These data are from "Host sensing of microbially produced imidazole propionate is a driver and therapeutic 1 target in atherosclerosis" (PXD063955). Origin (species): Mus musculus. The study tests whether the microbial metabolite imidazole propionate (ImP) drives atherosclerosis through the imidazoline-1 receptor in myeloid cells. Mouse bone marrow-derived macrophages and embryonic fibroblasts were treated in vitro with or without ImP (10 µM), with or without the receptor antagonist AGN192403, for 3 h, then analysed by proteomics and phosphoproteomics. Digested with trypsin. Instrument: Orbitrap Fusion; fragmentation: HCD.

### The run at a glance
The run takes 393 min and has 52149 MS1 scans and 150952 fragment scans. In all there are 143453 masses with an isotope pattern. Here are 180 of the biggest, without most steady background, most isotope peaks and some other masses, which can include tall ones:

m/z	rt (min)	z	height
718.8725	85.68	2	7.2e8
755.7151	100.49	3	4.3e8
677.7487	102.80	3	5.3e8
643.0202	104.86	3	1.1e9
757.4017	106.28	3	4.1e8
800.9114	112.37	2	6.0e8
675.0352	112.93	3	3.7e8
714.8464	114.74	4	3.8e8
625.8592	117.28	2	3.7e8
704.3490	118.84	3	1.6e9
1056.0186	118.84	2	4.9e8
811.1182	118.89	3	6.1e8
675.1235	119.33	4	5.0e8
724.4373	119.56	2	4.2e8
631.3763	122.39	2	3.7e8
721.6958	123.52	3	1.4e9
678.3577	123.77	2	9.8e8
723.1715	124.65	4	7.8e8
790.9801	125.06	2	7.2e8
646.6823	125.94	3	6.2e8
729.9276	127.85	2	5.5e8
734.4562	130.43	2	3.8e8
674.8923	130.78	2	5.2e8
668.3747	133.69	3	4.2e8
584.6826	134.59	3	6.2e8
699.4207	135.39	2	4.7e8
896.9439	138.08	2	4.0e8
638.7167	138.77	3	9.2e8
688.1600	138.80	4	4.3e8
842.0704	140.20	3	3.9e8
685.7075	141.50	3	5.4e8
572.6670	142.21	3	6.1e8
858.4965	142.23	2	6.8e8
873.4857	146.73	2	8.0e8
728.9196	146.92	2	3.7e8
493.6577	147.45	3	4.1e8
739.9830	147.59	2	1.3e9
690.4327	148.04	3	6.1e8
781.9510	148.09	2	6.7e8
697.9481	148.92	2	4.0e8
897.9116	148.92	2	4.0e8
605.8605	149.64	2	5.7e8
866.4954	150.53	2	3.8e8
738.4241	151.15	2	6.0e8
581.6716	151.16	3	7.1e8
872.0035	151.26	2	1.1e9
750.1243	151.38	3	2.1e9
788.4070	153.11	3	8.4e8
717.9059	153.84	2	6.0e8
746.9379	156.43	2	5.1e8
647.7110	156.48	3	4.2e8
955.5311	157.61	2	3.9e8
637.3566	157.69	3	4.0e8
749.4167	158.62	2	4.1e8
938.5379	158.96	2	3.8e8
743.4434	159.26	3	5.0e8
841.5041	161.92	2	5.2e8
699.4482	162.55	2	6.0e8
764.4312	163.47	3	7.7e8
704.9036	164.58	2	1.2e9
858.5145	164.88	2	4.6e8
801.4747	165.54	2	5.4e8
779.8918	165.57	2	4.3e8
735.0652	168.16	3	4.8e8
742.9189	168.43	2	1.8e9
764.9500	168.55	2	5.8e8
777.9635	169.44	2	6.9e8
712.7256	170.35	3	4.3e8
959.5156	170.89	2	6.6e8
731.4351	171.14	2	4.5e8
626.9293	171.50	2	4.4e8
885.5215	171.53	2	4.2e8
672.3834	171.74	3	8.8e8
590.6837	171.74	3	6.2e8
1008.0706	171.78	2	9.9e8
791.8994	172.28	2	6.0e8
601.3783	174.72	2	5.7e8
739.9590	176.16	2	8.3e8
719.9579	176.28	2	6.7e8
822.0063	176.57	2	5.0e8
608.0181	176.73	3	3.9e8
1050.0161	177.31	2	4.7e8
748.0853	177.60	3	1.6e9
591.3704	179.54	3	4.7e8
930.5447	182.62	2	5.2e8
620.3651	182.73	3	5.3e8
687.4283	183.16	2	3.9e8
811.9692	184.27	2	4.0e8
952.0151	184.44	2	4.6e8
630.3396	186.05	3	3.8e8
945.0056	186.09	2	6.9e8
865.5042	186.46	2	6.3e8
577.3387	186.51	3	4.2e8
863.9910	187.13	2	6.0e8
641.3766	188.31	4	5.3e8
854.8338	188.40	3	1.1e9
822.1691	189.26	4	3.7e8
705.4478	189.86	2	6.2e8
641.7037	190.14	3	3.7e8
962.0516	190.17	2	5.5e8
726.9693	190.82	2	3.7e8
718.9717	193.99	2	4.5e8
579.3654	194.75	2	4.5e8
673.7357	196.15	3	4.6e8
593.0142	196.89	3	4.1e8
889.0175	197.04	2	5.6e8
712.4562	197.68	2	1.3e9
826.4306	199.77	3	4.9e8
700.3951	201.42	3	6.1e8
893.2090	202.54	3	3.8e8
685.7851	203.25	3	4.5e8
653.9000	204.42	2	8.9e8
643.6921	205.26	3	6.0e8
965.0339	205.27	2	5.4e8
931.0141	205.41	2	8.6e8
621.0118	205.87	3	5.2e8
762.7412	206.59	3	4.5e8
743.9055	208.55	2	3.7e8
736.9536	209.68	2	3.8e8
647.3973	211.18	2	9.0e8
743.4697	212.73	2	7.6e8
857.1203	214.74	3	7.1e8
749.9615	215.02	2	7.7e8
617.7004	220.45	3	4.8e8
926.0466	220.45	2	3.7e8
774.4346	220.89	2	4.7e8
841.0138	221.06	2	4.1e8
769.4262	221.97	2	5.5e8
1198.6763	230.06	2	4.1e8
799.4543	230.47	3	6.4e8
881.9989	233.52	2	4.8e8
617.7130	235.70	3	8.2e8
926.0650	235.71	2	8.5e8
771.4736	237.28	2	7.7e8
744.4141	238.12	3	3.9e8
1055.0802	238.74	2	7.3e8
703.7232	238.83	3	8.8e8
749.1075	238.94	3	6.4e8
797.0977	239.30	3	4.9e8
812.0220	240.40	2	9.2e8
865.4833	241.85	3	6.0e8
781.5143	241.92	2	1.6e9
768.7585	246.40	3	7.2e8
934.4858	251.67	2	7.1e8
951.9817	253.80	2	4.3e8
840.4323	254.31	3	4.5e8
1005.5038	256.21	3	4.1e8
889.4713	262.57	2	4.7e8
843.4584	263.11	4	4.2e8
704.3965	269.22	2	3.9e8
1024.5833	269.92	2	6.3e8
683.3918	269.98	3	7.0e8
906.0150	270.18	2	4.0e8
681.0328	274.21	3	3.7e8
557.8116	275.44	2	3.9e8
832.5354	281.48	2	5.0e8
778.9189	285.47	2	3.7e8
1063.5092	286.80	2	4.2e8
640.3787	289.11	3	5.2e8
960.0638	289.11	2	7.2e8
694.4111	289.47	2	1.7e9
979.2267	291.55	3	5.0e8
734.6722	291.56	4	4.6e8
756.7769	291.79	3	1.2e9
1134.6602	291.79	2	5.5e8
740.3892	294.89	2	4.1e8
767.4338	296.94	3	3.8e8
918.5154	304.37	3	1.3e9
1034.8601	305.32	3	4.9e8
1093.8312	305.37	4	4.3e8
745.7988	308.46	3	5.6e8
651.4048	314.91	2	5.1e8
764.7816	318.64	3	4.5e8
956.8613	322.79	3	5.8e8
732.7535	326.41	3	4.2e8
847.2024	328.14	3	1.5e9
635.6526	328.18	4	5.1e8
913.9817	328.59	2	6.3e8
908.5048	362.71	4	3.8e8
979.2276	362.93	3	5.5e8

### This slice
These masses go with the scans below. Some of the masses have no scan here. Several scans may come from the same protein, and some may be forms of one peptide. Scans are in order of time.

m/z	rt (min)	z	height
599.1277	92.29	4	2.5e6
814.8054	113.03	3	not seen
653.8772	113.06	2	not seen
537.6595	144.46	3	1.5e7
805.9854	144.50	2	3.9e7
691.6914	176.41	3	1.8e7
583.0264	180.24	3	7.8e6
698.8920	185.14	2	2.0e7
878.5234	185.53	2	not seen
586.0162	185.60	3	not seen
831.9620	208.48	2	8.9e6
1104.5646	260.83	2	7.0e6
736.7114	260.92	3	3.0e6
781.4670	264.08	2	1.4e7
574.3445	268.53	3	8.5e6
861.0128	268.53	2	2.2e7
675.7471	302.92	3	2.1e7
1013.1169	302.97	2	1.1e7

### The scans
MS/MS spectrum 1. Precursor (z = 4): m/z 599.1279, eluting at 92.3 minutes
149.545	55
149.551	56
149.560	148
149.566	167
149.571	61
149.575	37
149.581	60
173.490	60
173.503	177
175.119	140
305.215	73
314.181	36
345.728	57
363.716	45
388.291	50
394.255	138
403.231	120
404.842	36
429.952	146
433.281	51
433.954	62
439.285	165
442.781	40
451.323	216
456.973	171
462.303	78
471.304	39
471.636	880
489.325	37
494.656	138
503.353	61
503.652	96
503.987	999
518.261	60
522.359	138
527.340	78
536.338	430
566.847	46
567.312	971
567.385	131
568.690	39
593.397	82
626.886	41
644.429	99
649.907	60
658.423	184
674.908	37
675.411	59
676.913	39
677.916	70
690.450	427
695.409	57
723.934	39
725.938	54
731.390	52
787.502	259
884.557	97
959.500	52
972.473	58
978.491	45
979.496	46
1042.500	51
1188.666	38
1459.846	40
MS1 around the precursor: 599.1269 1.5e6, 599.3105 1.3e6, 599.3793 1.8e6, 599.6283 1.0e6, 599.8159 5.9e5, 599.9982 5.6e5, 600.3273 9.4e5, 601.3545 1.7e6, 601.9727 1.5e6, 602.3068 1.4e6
Potential peptides:
#1 [TMTpro]-RPEK[TMTpro]PVPPPPPAAK[TMTpro] (confidence 0.99)
From: CD2-associated protein (Cd2ap, Q9JLQ0)
Ions assigned:
- 503.987: b8^3
- 471.636: b7^3
- 536.338: b9^3
- 690.450: y4
- 787.502: y5
- 451.323: y1
- 658.423: b6^2
- 439.285: b6^3
- 394.255: y5^2
- 522.359: y2
- 884.557: y6
- 593.397: y3
- 305.215: whole tag
- 649.907: b6-NH3^2
- 345.728: y4^2
- 442.781: y6^2
- 568.690: b10^3

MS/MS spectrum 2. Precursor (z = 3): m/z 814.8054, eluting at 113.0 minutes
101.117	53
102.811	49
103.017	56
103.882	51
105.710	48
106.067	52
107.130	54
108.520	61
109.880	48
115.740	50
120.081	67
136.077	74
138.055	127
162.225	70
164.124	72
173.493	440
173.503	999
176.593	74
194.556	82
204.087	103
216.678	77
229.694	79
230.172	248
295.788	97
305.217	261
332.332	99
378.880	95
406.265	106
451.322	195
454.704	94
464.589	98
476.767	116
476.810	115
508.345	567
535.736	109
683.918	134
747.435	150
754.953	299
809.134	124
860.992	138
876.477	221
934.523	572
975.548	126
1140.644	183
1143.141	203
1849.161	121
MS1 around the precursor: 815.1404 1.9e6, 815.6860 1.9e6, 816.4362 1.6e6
Potential peptides:
#1 [TMTpro]-TQNVEVTK[TMTpro]PDVDGK[TMTpro] (confidence 0.99)
From: CD2-associated protein (Cd2ap, Q9JLQ0)
Ions assigned:
- 934.523: y6
- 508.345: y2
- 754.953: b8^2
- 305.217: whole tag
- 876.477: b5
- 451.322: y1
- 747.435: b4
- 860.992: b10^2
- 683.918: y7^2
- 975.548: b6
- 809.134: precursor-NH3^3
- 406.265: b1

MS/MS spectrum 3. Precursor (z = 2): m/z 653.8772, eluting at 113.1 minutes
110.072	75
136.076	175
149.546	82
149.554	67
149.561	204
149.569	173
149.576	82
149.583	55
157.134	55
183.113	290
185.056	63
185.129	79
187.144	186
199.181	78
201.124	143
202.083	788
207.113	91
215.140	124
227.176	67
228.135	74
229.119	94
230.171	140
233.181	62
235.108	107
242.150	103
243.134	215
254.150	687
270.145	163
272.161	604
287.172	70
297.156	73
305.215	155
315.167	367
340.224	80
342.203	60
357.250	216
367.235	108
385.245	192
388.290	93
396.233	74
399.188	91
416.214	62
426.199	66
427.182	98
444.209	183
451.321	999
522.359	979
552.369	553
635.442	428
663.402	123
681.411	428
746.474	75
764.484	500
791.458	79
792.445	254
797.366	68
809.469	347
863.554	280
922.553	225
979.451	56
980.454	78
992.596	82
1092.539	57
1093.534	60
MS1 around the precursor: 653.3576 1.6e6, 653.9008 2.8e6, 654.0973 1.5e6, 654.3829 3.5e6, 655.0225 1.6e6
Potential peptides:
#1 SNLEVEIAK[TMTpro] (confidence 0.99)
From: CD2-associated protein (Cd2ap, Q9JLQ0)
Ions assigned:
- 451.321: y1
- 522.359: y2
- 202.083: b2
- 764.484: y4
- 635.442: y3
- 315.167: b3
- 863.554: y5
- 444.209: b4
- 305.215: whole tag
- 427.182: b4-NH3
- 992.596: y6
- 746.474: y4-H2O
- 297.156: b3-H2O
- 287.172: a3
- 426.199: b4-H2O
- 185.056: b2-NH3
- 416.214: a4
- 342.203: internal-LEV

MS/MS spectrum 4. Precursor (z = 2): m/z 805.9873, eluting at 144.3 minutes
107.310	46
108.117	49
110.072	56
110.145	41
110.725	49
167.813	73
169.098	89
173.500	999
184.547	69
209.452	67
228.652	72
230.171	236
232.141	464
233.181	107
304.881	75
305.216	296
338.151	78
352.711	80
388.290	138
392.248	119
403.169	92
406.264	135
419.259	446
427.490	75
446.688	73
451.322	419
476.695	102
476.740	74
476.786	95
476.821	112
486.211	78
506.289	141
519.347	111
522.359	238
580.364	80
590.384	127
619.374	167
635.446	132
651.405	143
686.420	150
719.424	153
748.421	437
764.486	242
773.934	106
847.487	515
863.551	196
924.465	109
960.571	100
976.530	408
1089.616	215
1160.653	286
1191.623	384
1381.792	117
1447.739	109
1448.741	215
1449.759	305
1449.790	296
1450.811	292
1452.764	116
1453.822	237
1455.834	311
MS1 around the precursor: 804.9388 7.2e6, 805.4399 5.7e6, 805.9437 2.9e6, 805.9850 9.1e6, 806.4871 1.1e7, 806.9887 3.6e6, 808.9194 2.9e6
Compared with scan 3, this peptide measures about 304.22 Da heavier. Recurring here: scan 3's y1, y2, y3, y4 and y5. Shifted by that mass: scan 3's b3 to 619.374, b4 to 748.421.
Potential peptides:
#1 [TMTpro]-SNLEVEIAK[TMTpro] (confidence 0.99)
From: CD2-associated protein (Cd2ap, Q9JLQ0)
Ions assigned:
- 847.487: b5
- 748.421: b4
- 451.322: y1
- 976.530: b6
- 305.216: whole tag
- 1160.653: b8
- 764.486: y4
- 522.359: y2
- 1089.616: b7
- 863.551: y5
- 619.374: b3
- 506.289: b2
- 635.446: y3
- 392.248: b1

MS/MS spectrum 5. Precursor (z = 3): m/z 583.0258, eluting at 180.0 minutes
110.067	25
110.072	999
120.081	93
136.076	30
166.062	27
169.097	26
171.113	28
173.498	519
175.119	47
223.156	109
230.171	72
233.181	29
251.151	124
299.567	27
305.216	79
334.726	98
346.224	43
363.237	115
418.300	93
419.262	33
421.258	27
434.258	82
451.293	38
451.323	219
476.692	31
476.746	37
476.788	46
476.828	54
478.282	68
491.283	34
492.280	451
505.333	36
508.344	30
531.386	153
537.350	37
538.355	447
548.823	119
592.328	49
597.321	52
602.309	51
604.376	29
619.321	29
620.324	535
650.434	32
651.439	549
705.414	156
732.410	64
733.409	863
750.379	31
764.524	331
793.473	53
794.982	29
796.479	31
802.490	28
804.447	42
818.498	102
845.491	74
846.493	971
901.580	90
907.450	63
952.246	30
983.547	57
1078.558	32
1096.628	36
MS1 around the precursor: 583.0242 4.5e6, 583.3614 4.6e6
Potential peptides:
#1 [TMTpro]-EGEIIHLISK[TMTpro] (confidence 0.99)
From: CD2-associated protein (Cd2ap, Q9JLQ0)
Ions assigned:
- 110.072: immonium H
- 846.493: b5
- 733.409: b4
- 651.439: y3
- 620.324: b3
- 492.280: b6^2
- 538.355: y2
- 764.524: y4
- 451.323: y1
- 705.414: a4
- 251.151: internal-IH
- 548.823: b7^2
- 223.156: internal-IH-CO
- 818.498: a5
- 901.580: y5
- 434.258: b1
- 305.216: whole tag
- 983.547: b6
- 602.309: b3-H2O
- 592.328: a3
- 451.293: y5^2
- 1096.628: b7
- 491.283: b2

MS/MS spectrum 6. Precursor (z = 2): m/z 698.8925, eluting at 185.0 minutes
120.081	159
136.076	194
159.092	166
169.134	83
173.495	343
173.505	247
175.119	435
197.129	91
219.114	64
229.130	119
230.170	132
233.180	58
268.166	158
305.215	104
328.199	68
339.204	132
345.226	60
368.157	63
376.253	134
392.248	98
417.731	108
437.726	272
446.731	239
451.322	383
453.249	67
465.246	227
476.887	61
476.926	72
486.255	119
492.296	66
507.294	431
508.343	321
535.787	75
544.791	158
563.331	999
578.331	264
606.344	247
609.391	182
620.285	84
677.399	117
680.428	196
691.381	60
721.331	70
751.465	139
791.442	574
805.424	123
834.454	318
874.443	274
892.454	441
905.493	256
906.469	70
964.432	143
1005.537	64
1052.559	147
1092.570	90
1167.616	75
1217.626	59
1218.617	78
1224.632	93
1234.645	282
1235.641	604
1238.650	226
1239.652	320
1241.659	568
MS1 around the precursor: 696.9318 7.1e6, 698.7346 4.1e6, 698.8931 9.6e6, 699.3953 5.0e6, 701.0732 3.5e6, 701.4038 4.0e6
Potential peptides:
#1 [TMTpro]-SVDLDAFVAR (confidence 0.99)
From: CD2-associated protein (Cd2ap, Q9JLQ0)
Ions assigned:
- 563.331: y5
- 791.442: y7
- 175.119: y1
- 834.454: b5
- 905.493: b6
- 606.344: b3
- 120.081: immonium F
- 1052.559: b7
- 229.130: y2-NH3
- 305.215: whole tag
- 392.248: b1
- 906.469: y8
- 328.199: y3-NH3
- 492.296: y4
- 1005.537: y9
- 345.226: y3
Likely interfering peptide: [TMTpro]-AMPSNSPVAALAATGK[TMTpro], charge 3, m/z 698.74; its peaks: y1 451.322, b2 507.294, y2 508.343, y3 609.391, y4 680.428, b4 691.381, y5 751.465, b5 805.424, b6 892.454

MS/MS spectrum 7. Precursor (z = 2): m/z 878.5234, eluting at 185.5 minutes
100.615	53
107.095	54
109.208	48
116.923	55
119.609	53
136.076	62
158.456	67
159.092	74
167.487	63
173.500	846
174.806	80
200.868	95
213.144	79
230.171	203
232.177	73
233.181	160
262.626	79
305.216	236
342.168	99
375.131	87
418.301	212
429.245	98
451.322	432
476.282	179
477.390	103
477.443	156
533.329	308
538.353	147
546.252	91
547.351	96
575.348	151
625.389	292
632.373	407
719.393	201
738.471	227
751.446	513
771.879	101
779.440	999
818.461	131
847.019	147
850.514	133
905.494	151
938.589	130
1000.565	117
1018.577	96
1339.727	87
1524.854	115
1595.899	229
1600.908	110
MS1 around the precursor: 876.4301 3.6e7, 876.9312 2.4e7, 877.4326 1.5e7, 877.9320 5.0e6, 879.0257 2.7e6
Potential peptides:
#1 [TMTpro]-IN[Deamidated]GEVSIISSK[TMTpro] (confidence 0.99)
From: CD2-associated protein (Cd2ap, Q9JLQ0)
Ions assigned:
- 451.322: y1
- 533.329: b2
- 625.389: y3
- 305.216: whole tag
- 738.471: y4
- 418.301: b1
- 719.393: b4
- 905.494: b6
- 538.353: y2
- 818.461: b5
- 938.589: y6
- 1000.565: b7-H2O
- 1018.577: b7

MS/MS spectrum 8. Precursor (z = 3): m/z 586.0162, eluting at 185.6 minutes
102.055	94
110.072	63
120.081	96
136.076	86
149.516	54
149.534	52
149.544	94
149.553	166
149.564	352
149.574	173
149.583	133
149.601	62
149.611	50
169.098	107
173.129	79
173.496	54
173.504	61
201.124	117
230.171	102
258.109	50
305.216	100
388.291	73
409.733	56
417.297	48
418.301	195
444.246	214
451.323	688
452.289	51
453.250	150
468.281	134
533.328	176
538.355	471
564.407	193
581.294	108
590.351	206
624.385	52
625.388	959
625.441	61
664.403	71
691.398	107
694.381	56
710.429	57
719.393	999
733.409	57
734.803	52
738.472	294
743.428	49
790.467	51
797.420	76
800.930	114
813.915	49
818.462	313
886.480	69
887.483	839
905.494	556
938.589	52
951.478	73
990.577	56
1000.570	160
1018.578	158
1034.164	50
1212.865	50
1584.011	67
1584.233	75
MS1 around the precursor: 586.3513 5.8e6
The same neutral mass as scan 7, in a different charge state and at about the same time. Recurring here: that scan's b5, b6, b7, y1, y2, y3, y4 and y6.
Potential peptides:
#1 [TMTpro]-IN[Deamidated]GEVSIISSK[TMTpro] (confidence 0.99)
From: CD2-associated protein (Cd2ap, Q9JLQ0)
Ions assigned:
- 719.393: b4
- 625.388: y3
- 887.483: b6-H2O
- 451.323: y1
- 905.494: b6
- 538.355: y2
- 818.462: b5
- 738.472: y4
- 590.351: b3
- 418.301: b1
- 533.328: b2
- 1000.570: b7-H2O
- 1018.578: b7
- 201.124: internal-SI
- 691.398: a4
- 305.216: whole tag
- 102.055: immonium E
- 173.129: internal-SI-CO
- 938.589: y6
- 790.467: a5

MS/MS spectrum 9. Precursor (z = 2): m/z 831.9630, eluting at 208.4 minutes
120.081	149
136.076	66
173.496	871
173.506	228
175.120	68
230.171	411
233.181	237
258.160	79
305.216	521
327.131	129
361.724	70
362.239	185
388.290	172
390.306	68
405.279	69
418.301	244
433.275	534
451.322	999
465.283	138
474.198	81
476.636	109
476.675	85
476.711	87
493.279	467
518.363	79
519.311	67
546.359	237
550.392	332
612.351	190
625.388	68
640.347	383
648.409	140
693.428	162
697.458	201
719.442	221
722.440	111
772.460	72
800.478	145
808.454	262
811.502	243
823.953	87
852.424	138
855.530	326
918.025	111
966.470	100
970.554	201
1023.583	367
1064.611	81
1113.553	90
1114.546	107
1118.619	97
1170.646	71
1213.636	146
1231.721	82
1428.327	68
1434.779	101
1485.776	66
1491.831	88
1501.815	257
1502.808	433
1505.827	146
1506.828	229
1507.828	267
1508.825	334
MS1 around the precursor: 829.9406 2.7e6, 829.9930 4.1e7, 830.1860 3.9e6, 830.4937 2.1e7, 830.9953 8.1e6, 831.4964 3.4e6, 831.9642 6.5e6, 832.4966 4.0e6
Potential peptides:
#1 [TMTpro]-GMFPDNFVK[TMTpro] (confidence 0.99)
From: CD2-associated protein (Cd2ap, Q9JLQ0)
Ions assigned:
- 451.322: y1
- 305.216: whole tag
- 493.279: b2
- 640.347: b3
- 1023.583: y6
- 550.392: y2
- 811.502: y4
- 697.458: y3
- 612.351: a3
- 362.239: b1
- 120.081: immonium F
- 852.424: b5
- 465.283: a2
- 327.131: internal-PDN
- 1114.546: b7 iso1
- 966.470: b6
- 1113.553: b7
- 474.198: internal-FPDN
- 1170.646: y7

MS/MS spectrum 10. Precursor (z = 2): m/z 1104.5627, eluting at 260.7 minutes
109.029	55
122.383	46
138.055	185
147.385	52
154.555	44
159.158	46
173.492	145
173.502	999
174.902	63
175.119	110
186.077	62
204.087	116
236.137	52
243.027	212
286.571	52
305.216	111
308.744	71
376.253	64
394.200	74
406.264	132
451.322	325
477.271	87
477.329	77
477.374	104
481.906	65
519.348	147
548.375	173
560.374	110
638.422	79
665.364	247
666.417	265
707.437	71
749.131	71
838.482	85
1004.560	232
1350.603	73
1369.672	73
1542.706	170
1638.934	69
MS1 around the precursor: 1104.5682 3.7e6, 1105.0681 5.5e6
Potential peptides:
#1 [TMTpro]-TLFPYTGTNEDELTFR (confidence 0.90)
From: CD2-associated protein (Cd2ap, Q9JLQ0)
Ions assigned:
- 666.417: b3
- 665.364: y5
- 1542.706: y13
- 519.348: b2
- 406.264: b1
- 305.216: whole tag
- 175.119: y1
- 638.422: a3

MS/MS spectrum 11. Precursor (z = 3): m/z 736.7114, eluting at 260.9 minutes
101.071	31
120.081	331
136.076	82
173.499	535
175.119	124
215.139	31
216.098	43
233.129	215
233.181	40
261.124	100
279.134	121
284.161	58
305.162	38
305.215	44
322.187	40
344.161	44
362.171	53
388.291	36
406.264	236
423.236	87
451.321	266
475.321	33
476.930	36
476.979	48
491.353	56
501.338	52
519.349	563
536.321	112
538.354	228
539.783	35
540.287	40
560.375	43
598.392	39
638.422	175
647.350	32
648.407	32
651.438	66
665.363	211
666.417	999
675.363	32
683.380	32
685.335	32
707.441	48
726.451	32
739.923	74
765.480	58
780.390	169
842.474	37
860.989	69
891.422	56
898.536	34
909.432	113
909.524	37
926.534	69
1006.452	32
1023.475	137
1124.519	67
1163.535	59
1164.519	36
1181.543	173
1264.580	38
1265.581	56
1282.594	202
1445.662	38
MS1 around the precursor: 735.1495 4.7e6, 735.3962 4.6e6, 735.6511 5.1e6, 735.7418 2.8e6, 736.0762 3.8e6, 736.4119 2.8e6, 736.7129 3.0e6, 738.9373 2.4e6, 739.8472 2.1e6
The same neutral mass as scan 10, at another charge and at about the same time. The peaks in common include that scan's b1, b2, b3, y1 and y5.
Potential peptides:
#1 [TMTpro]-TLFPYTGTNEDELTFR (confidence 0.99)
From: CD2-associated protein (Cd2ap, Q9JLQ0)
Ions assigned:
- 666.417: b3
- 519.349: b2
- 120.081: immonium F
- 406.264: b1
- 233.129: internal-PY-CO
- 665.363: y5
- 1282.594: y11
- 638.422: a3
- 1181.543: y10
- 780.390: y6
- 1023.475: y8
- 175.119: y1
- 909.432: y7
- 536.321: y4
- 261.124: internal-PY
- 423.236: y3
- 136.076: immonium Y
- 926.534: b5
- 1124.519: y9
- 1163.535: y10-H2O
- 1265.581: y11-H2O iso1
- 491.353: a2
- 891.422: y7-H2O
- 362.171: internal-PYT
- 501.338: b2-H2O
- 344.161: internal-PYT-H2O
- 305.215: whole tag
- 216.098: internal-TN
- 322.187: y2
- 305.162: y2-NH3
- 1264.580: y11-H2O
- 1445.662: y12
- 1164.519: y10-NH3
- 898.536: a5
- 1006.452: y8-NH3
- 648.407: b3-H2O
- 647.350: y5-H2O
- 215.139: internal-LT

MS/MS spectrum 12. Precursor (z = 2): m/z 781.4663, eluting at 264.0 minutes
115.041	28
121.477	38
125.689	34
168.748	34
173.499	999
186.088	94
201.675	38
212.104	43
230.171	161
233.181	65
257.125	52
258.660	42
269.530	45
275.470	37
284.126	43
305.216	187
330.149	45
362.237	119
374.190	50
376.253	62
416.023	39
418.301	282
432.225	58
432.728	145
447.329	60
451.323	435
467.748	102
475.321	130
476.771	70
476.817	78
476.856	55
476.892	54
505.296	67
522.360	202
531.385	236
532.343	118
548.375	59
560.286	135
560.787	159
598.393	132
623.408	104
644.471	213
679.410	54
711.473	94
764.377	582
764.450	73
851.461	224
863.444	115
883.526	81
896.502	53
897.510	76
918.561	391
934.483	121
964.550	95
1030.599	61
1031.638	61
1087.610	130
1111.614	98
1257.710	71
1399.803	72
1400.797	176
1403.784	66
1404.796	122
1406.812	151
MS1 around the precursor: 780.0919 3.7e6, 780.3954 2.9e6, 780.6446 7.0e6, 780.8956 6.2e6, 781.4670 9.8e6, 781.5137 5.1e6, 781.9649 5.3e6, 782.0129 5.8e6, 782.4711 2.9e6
Potential peptides:
#1 [TMTpro]-GIGFGDIFK[TMTpro] (confidence 0.99)
From: CD2-associated protein (Cd2ap, Q9JLQ0)
Ions assigned:
- 451.323: y1
- 851.461: b6
- 305.216: whole tag
- 598.393: y2
- 1087.610: y7
- 475.321: b2
- 362.237: b1
- 532.343: b3
- 1111.614: b8
- 964.550: b7
- 711.473: y3
- 883.526: y5
- 1030.599: y6
- 447.329: a2
- 679.410: b4
Likely interfering peptide: [TMTpro]-AEGSDVANAVLDGADC[Carbamidomethyl]IM[Oxidation]LSGETAK[TMTpro], charge 4, m/z 780.40; its peaks: b2 505.296, y2 522.360, y3 623.408, b5 764.377, b6 863.444, y6 896.502, b7 934.483

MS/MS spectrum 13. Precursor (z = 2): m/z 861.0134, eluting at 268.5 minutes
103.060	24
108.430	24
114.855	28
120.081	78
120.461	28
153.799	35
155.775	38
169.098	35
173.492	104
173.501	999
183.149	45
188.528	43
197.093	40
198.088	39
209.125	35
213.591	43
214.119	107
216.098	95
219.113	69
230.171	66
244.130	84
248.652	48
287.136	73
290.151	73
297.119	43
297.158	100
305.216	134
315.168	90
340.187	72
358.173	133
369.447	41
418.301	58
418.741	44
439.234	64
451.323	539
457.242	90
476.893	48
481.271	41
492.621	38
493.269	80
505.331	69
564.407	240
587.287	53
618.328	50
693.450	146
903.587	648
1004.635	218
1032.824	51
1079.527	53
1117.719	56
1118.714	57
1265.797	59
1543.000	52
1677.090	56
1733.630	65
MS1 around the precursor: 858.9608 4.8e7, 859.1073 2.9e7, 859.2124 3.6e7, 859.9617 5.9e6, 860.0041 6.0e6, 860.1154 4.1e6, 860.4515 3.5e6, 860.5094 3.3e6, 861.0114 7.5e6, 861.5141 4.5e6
Potential peptides:
#1 VNTAAFLTPLELK[TMTpro] (confidence 0.99)
From: CD2-associated protein (Cd2ap, Q9JLQ0)
Ions assigned:
- 903.587: y5
- 451.323: y1
- 564.407: y2
- 1004.635: y6
- 693.450: y3
- 305.216: whole tag
- 358.173: internal-NTAA
- 214.119: b2
- 297.158: b3-H2O
- 216.098: internal-NT
- 457.242: b5
- 315.168: b3
- 244.130: internal-TAA
- 120.081: immonium F
- 290.151: internal-AAF
- 287.136: internal-NTA
- 340.187: internal-PLE
- 219.113: internal-AF
- 439.234: b5-H2O
- 1118.714: y7 iso1
- 1117.719: y7
- 587.287: b6-NH3
- 197.093: b2-NH3
- 198.088: internal-NT-H2O

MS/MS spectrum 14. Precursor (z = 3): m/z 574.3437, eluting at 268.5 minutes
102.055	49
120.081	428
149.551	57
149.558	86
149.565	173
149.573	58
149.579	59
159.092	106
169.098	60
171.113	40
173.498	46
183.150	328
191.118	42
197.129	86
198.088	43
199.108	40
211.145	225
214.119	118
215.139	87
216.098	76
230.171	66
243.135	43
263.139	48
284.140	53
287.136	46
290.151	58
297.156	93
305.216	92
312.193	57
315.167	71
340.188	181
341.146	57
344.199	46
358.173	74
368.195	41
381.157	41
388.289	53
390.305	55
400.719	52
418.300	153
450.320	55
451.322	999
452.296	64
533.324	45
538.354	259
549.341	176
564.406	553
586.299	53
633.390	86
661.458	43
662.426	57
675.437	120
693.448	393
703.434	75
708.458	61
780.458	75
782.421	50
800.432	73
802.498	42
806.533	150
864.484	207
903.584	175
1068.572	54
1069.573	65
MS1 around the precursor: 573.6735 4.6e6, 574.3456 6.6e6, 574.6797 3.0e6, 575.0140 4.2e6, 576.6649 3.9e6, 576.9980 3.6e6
Same neutral mass as scan 13, at another charge and at about the same time. The peaks in common include that scan's b2, b3, y1, y2, y3 and y5.
Potential peptides:
#1 VNTAAFLTPLELK[TMTpro] (confidence 0.99)
From: CD2-associated protein (Cd2ap, Q9JLQ0)
Ions assigned:
- 451.322: y1
- 564.406: y2
- 120.081: immonium F
- 693.448: y3
- 183.150: internal-PL-CO
- 211.145: internal-PL
- 340.188: internal-PLE
- 903.584: y5
- 806.533: y4
- 675.437: y3-H2O
- 214.119: b2
- 297.156: b3-H2O
- 305.216: whole tag
- 215.139: internal-LT
- 197.129: internal-LT-H2O
- 216.098: internal-NT
- 358.173: internal-NTAA
- 800.432: b8-H2O
- 315.167: b3
- 452.296: y5^2
- 290.151: internal-AAF
- 312.193: internal-LTP
- 586.299: b6-H2O
- 102.055: immonium E
- 287.136: internal-NTA
- 243.135: internal-LE
- 198.088: internal-NT-H2O
- 368.195: b4-H2O
- 199.108: internal-TP
- 171.113: internal-TP-CO

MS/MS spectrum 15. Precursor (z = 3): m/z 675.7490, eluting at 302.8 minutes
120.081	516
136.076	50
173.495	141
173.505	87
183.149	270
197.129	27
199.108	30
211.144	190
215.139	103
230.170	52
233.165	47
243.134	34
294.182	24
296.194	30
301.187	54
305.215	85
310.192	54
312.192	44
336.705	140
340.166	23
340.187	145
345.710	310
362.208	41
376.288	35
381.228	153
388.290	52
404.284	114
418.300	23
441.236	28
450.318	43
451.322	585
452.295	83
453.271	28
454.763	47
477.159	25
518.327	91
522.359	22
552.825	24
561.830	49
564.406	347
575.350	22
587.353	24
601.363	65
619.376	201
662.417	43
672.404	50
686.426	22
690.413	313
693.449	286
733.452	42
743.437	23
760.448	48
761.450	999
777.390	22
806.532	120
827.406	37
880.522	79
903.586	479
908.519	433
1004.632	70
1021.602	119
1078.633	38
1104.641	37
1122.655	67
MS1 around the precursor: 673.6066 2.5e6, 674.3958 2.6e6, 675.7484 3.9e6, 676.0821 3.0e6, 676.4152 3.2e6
Relative to scan 13, this peptide measures about 304.21 Da heavier. Recurring here: scan 13's y1, y2, y3, y5 and y6. Shifted by that mass: scan 13's b2 to 518.327, b3 to 619.376, b5 to 761.450.
Potential peptides:
#1 [TMTpro]-VNTAAFLTPLELK[TMTpro] (confidence 0.99)
From: CD2-associated protein (Cd2ap, Q9JLQ0)
Ions assigned:
- 761.450: b5
- 451.322: y1
- 120.081: immonium F
- 903.586: y5
- 908.519: b6
- 564.406: y2
- 690.413: b4
- 693.449: y3
- 183.149: internal-PL-CO
- 619.376: b3
- 211.144: internal-PL
- 340.187: internal-PLE
- 806.532: y4
- 1021.602: b7
- 404.284: b1
- 215.139: internal-LT
- 518.327: b2
- 305.215: whole tag
- 452.295: y5^2
- 880.522: a6
- 1004.632: y6
- 1122.655: b8
- 601.363: b3-H2O
- 672.404: b4-H2O
- 312.192: internal-LTP
- 662.417: a4
- 733.452: a5
- 362.208: internal-FLT
- 1104.641: b8-H2O
- 376.288: a1
- 243.134: internal-LE
- 199.108: internal-TP
- 441.236: internal-TPLE
- 453.271: internal-PLEL
- 197.129: internal-LT-H2O
- 294.182: internal-LTP-H2O
- 743.437: b5-H2O

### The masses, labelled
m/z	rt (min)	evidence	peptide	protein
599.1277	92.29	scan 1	[TMTpro]-RPEK[TMTpro]PVPPPPPAAK[TMTpro]	Cd2ap
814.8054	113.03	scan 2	[TMTpro]-TQNVEVTK[TMTpro]PDVDGK[TMTpro]	Cd2ap
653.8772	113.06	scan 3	SNLEVEIAK[TMTpro]	Cd2ap
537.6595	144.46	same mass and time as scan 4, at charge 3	[TMTpro]-SNLEVEIAK[TMTpro]	Cd2ap
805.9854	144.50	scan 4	[TMTpro]-SNLEVEIAK[TMTpro]	Cd2ap
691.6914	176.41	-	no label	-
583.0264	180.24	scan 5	[TMTpro]-EGEIIHLISK[TMTpro]	Cd2ap
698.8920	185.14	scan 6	[TMTpro]-SVDLDAFVAR	Cd2ap
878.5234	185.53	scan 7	[TMTpro]-IN[Deamidated]GEVSIISSK[TMTpro]	Cd2ap
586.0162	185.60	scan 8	[TMTpro]-IN[Deamidated]GEVSIISSK[TMTpro]	Cd2ap
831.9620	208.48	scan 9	[TMTpro]-GMFPDNFVK[TMTpro]	Cd2ap
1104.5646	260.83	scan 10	[TMTpro]-TLFPYTGTNEDELTFR	Cd2ap
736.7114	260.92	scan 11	[TMTpro]-TLFPYTGTNEDELTFR	Cd2ap
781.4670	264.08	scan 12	[TMTpro]-GIGFGDIFK[TMTpro]	Cd2ap
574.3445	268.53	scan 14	VNTAAFLTPLELK[TMTpro]	Cd2ap
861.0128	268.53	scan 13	VNTAAFLTPLELK[TMTpro]	Cd2ap
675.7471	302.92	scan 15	[TMTpro]-VNTAAFLTPLELK[TMTpro]	Cd2ap
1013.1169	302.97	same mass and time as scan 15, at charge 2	[TMTpro]-VNTAAFLTPLELK[TMTpro]	Cd2ap

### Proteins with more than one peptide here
- Scans 1, 2, 3, 4, 5, 6, 7, 8, 9, 10, 11, 12, 13, 14 and 15: 10 peptides of CD2-associated protein (Cd2ap, Q9JLQ0). These scans cover residues 47-55, 213-221, 254-267, 276-301, 412-436, 458-467, 556-568 and 621-629 of its 637 residues.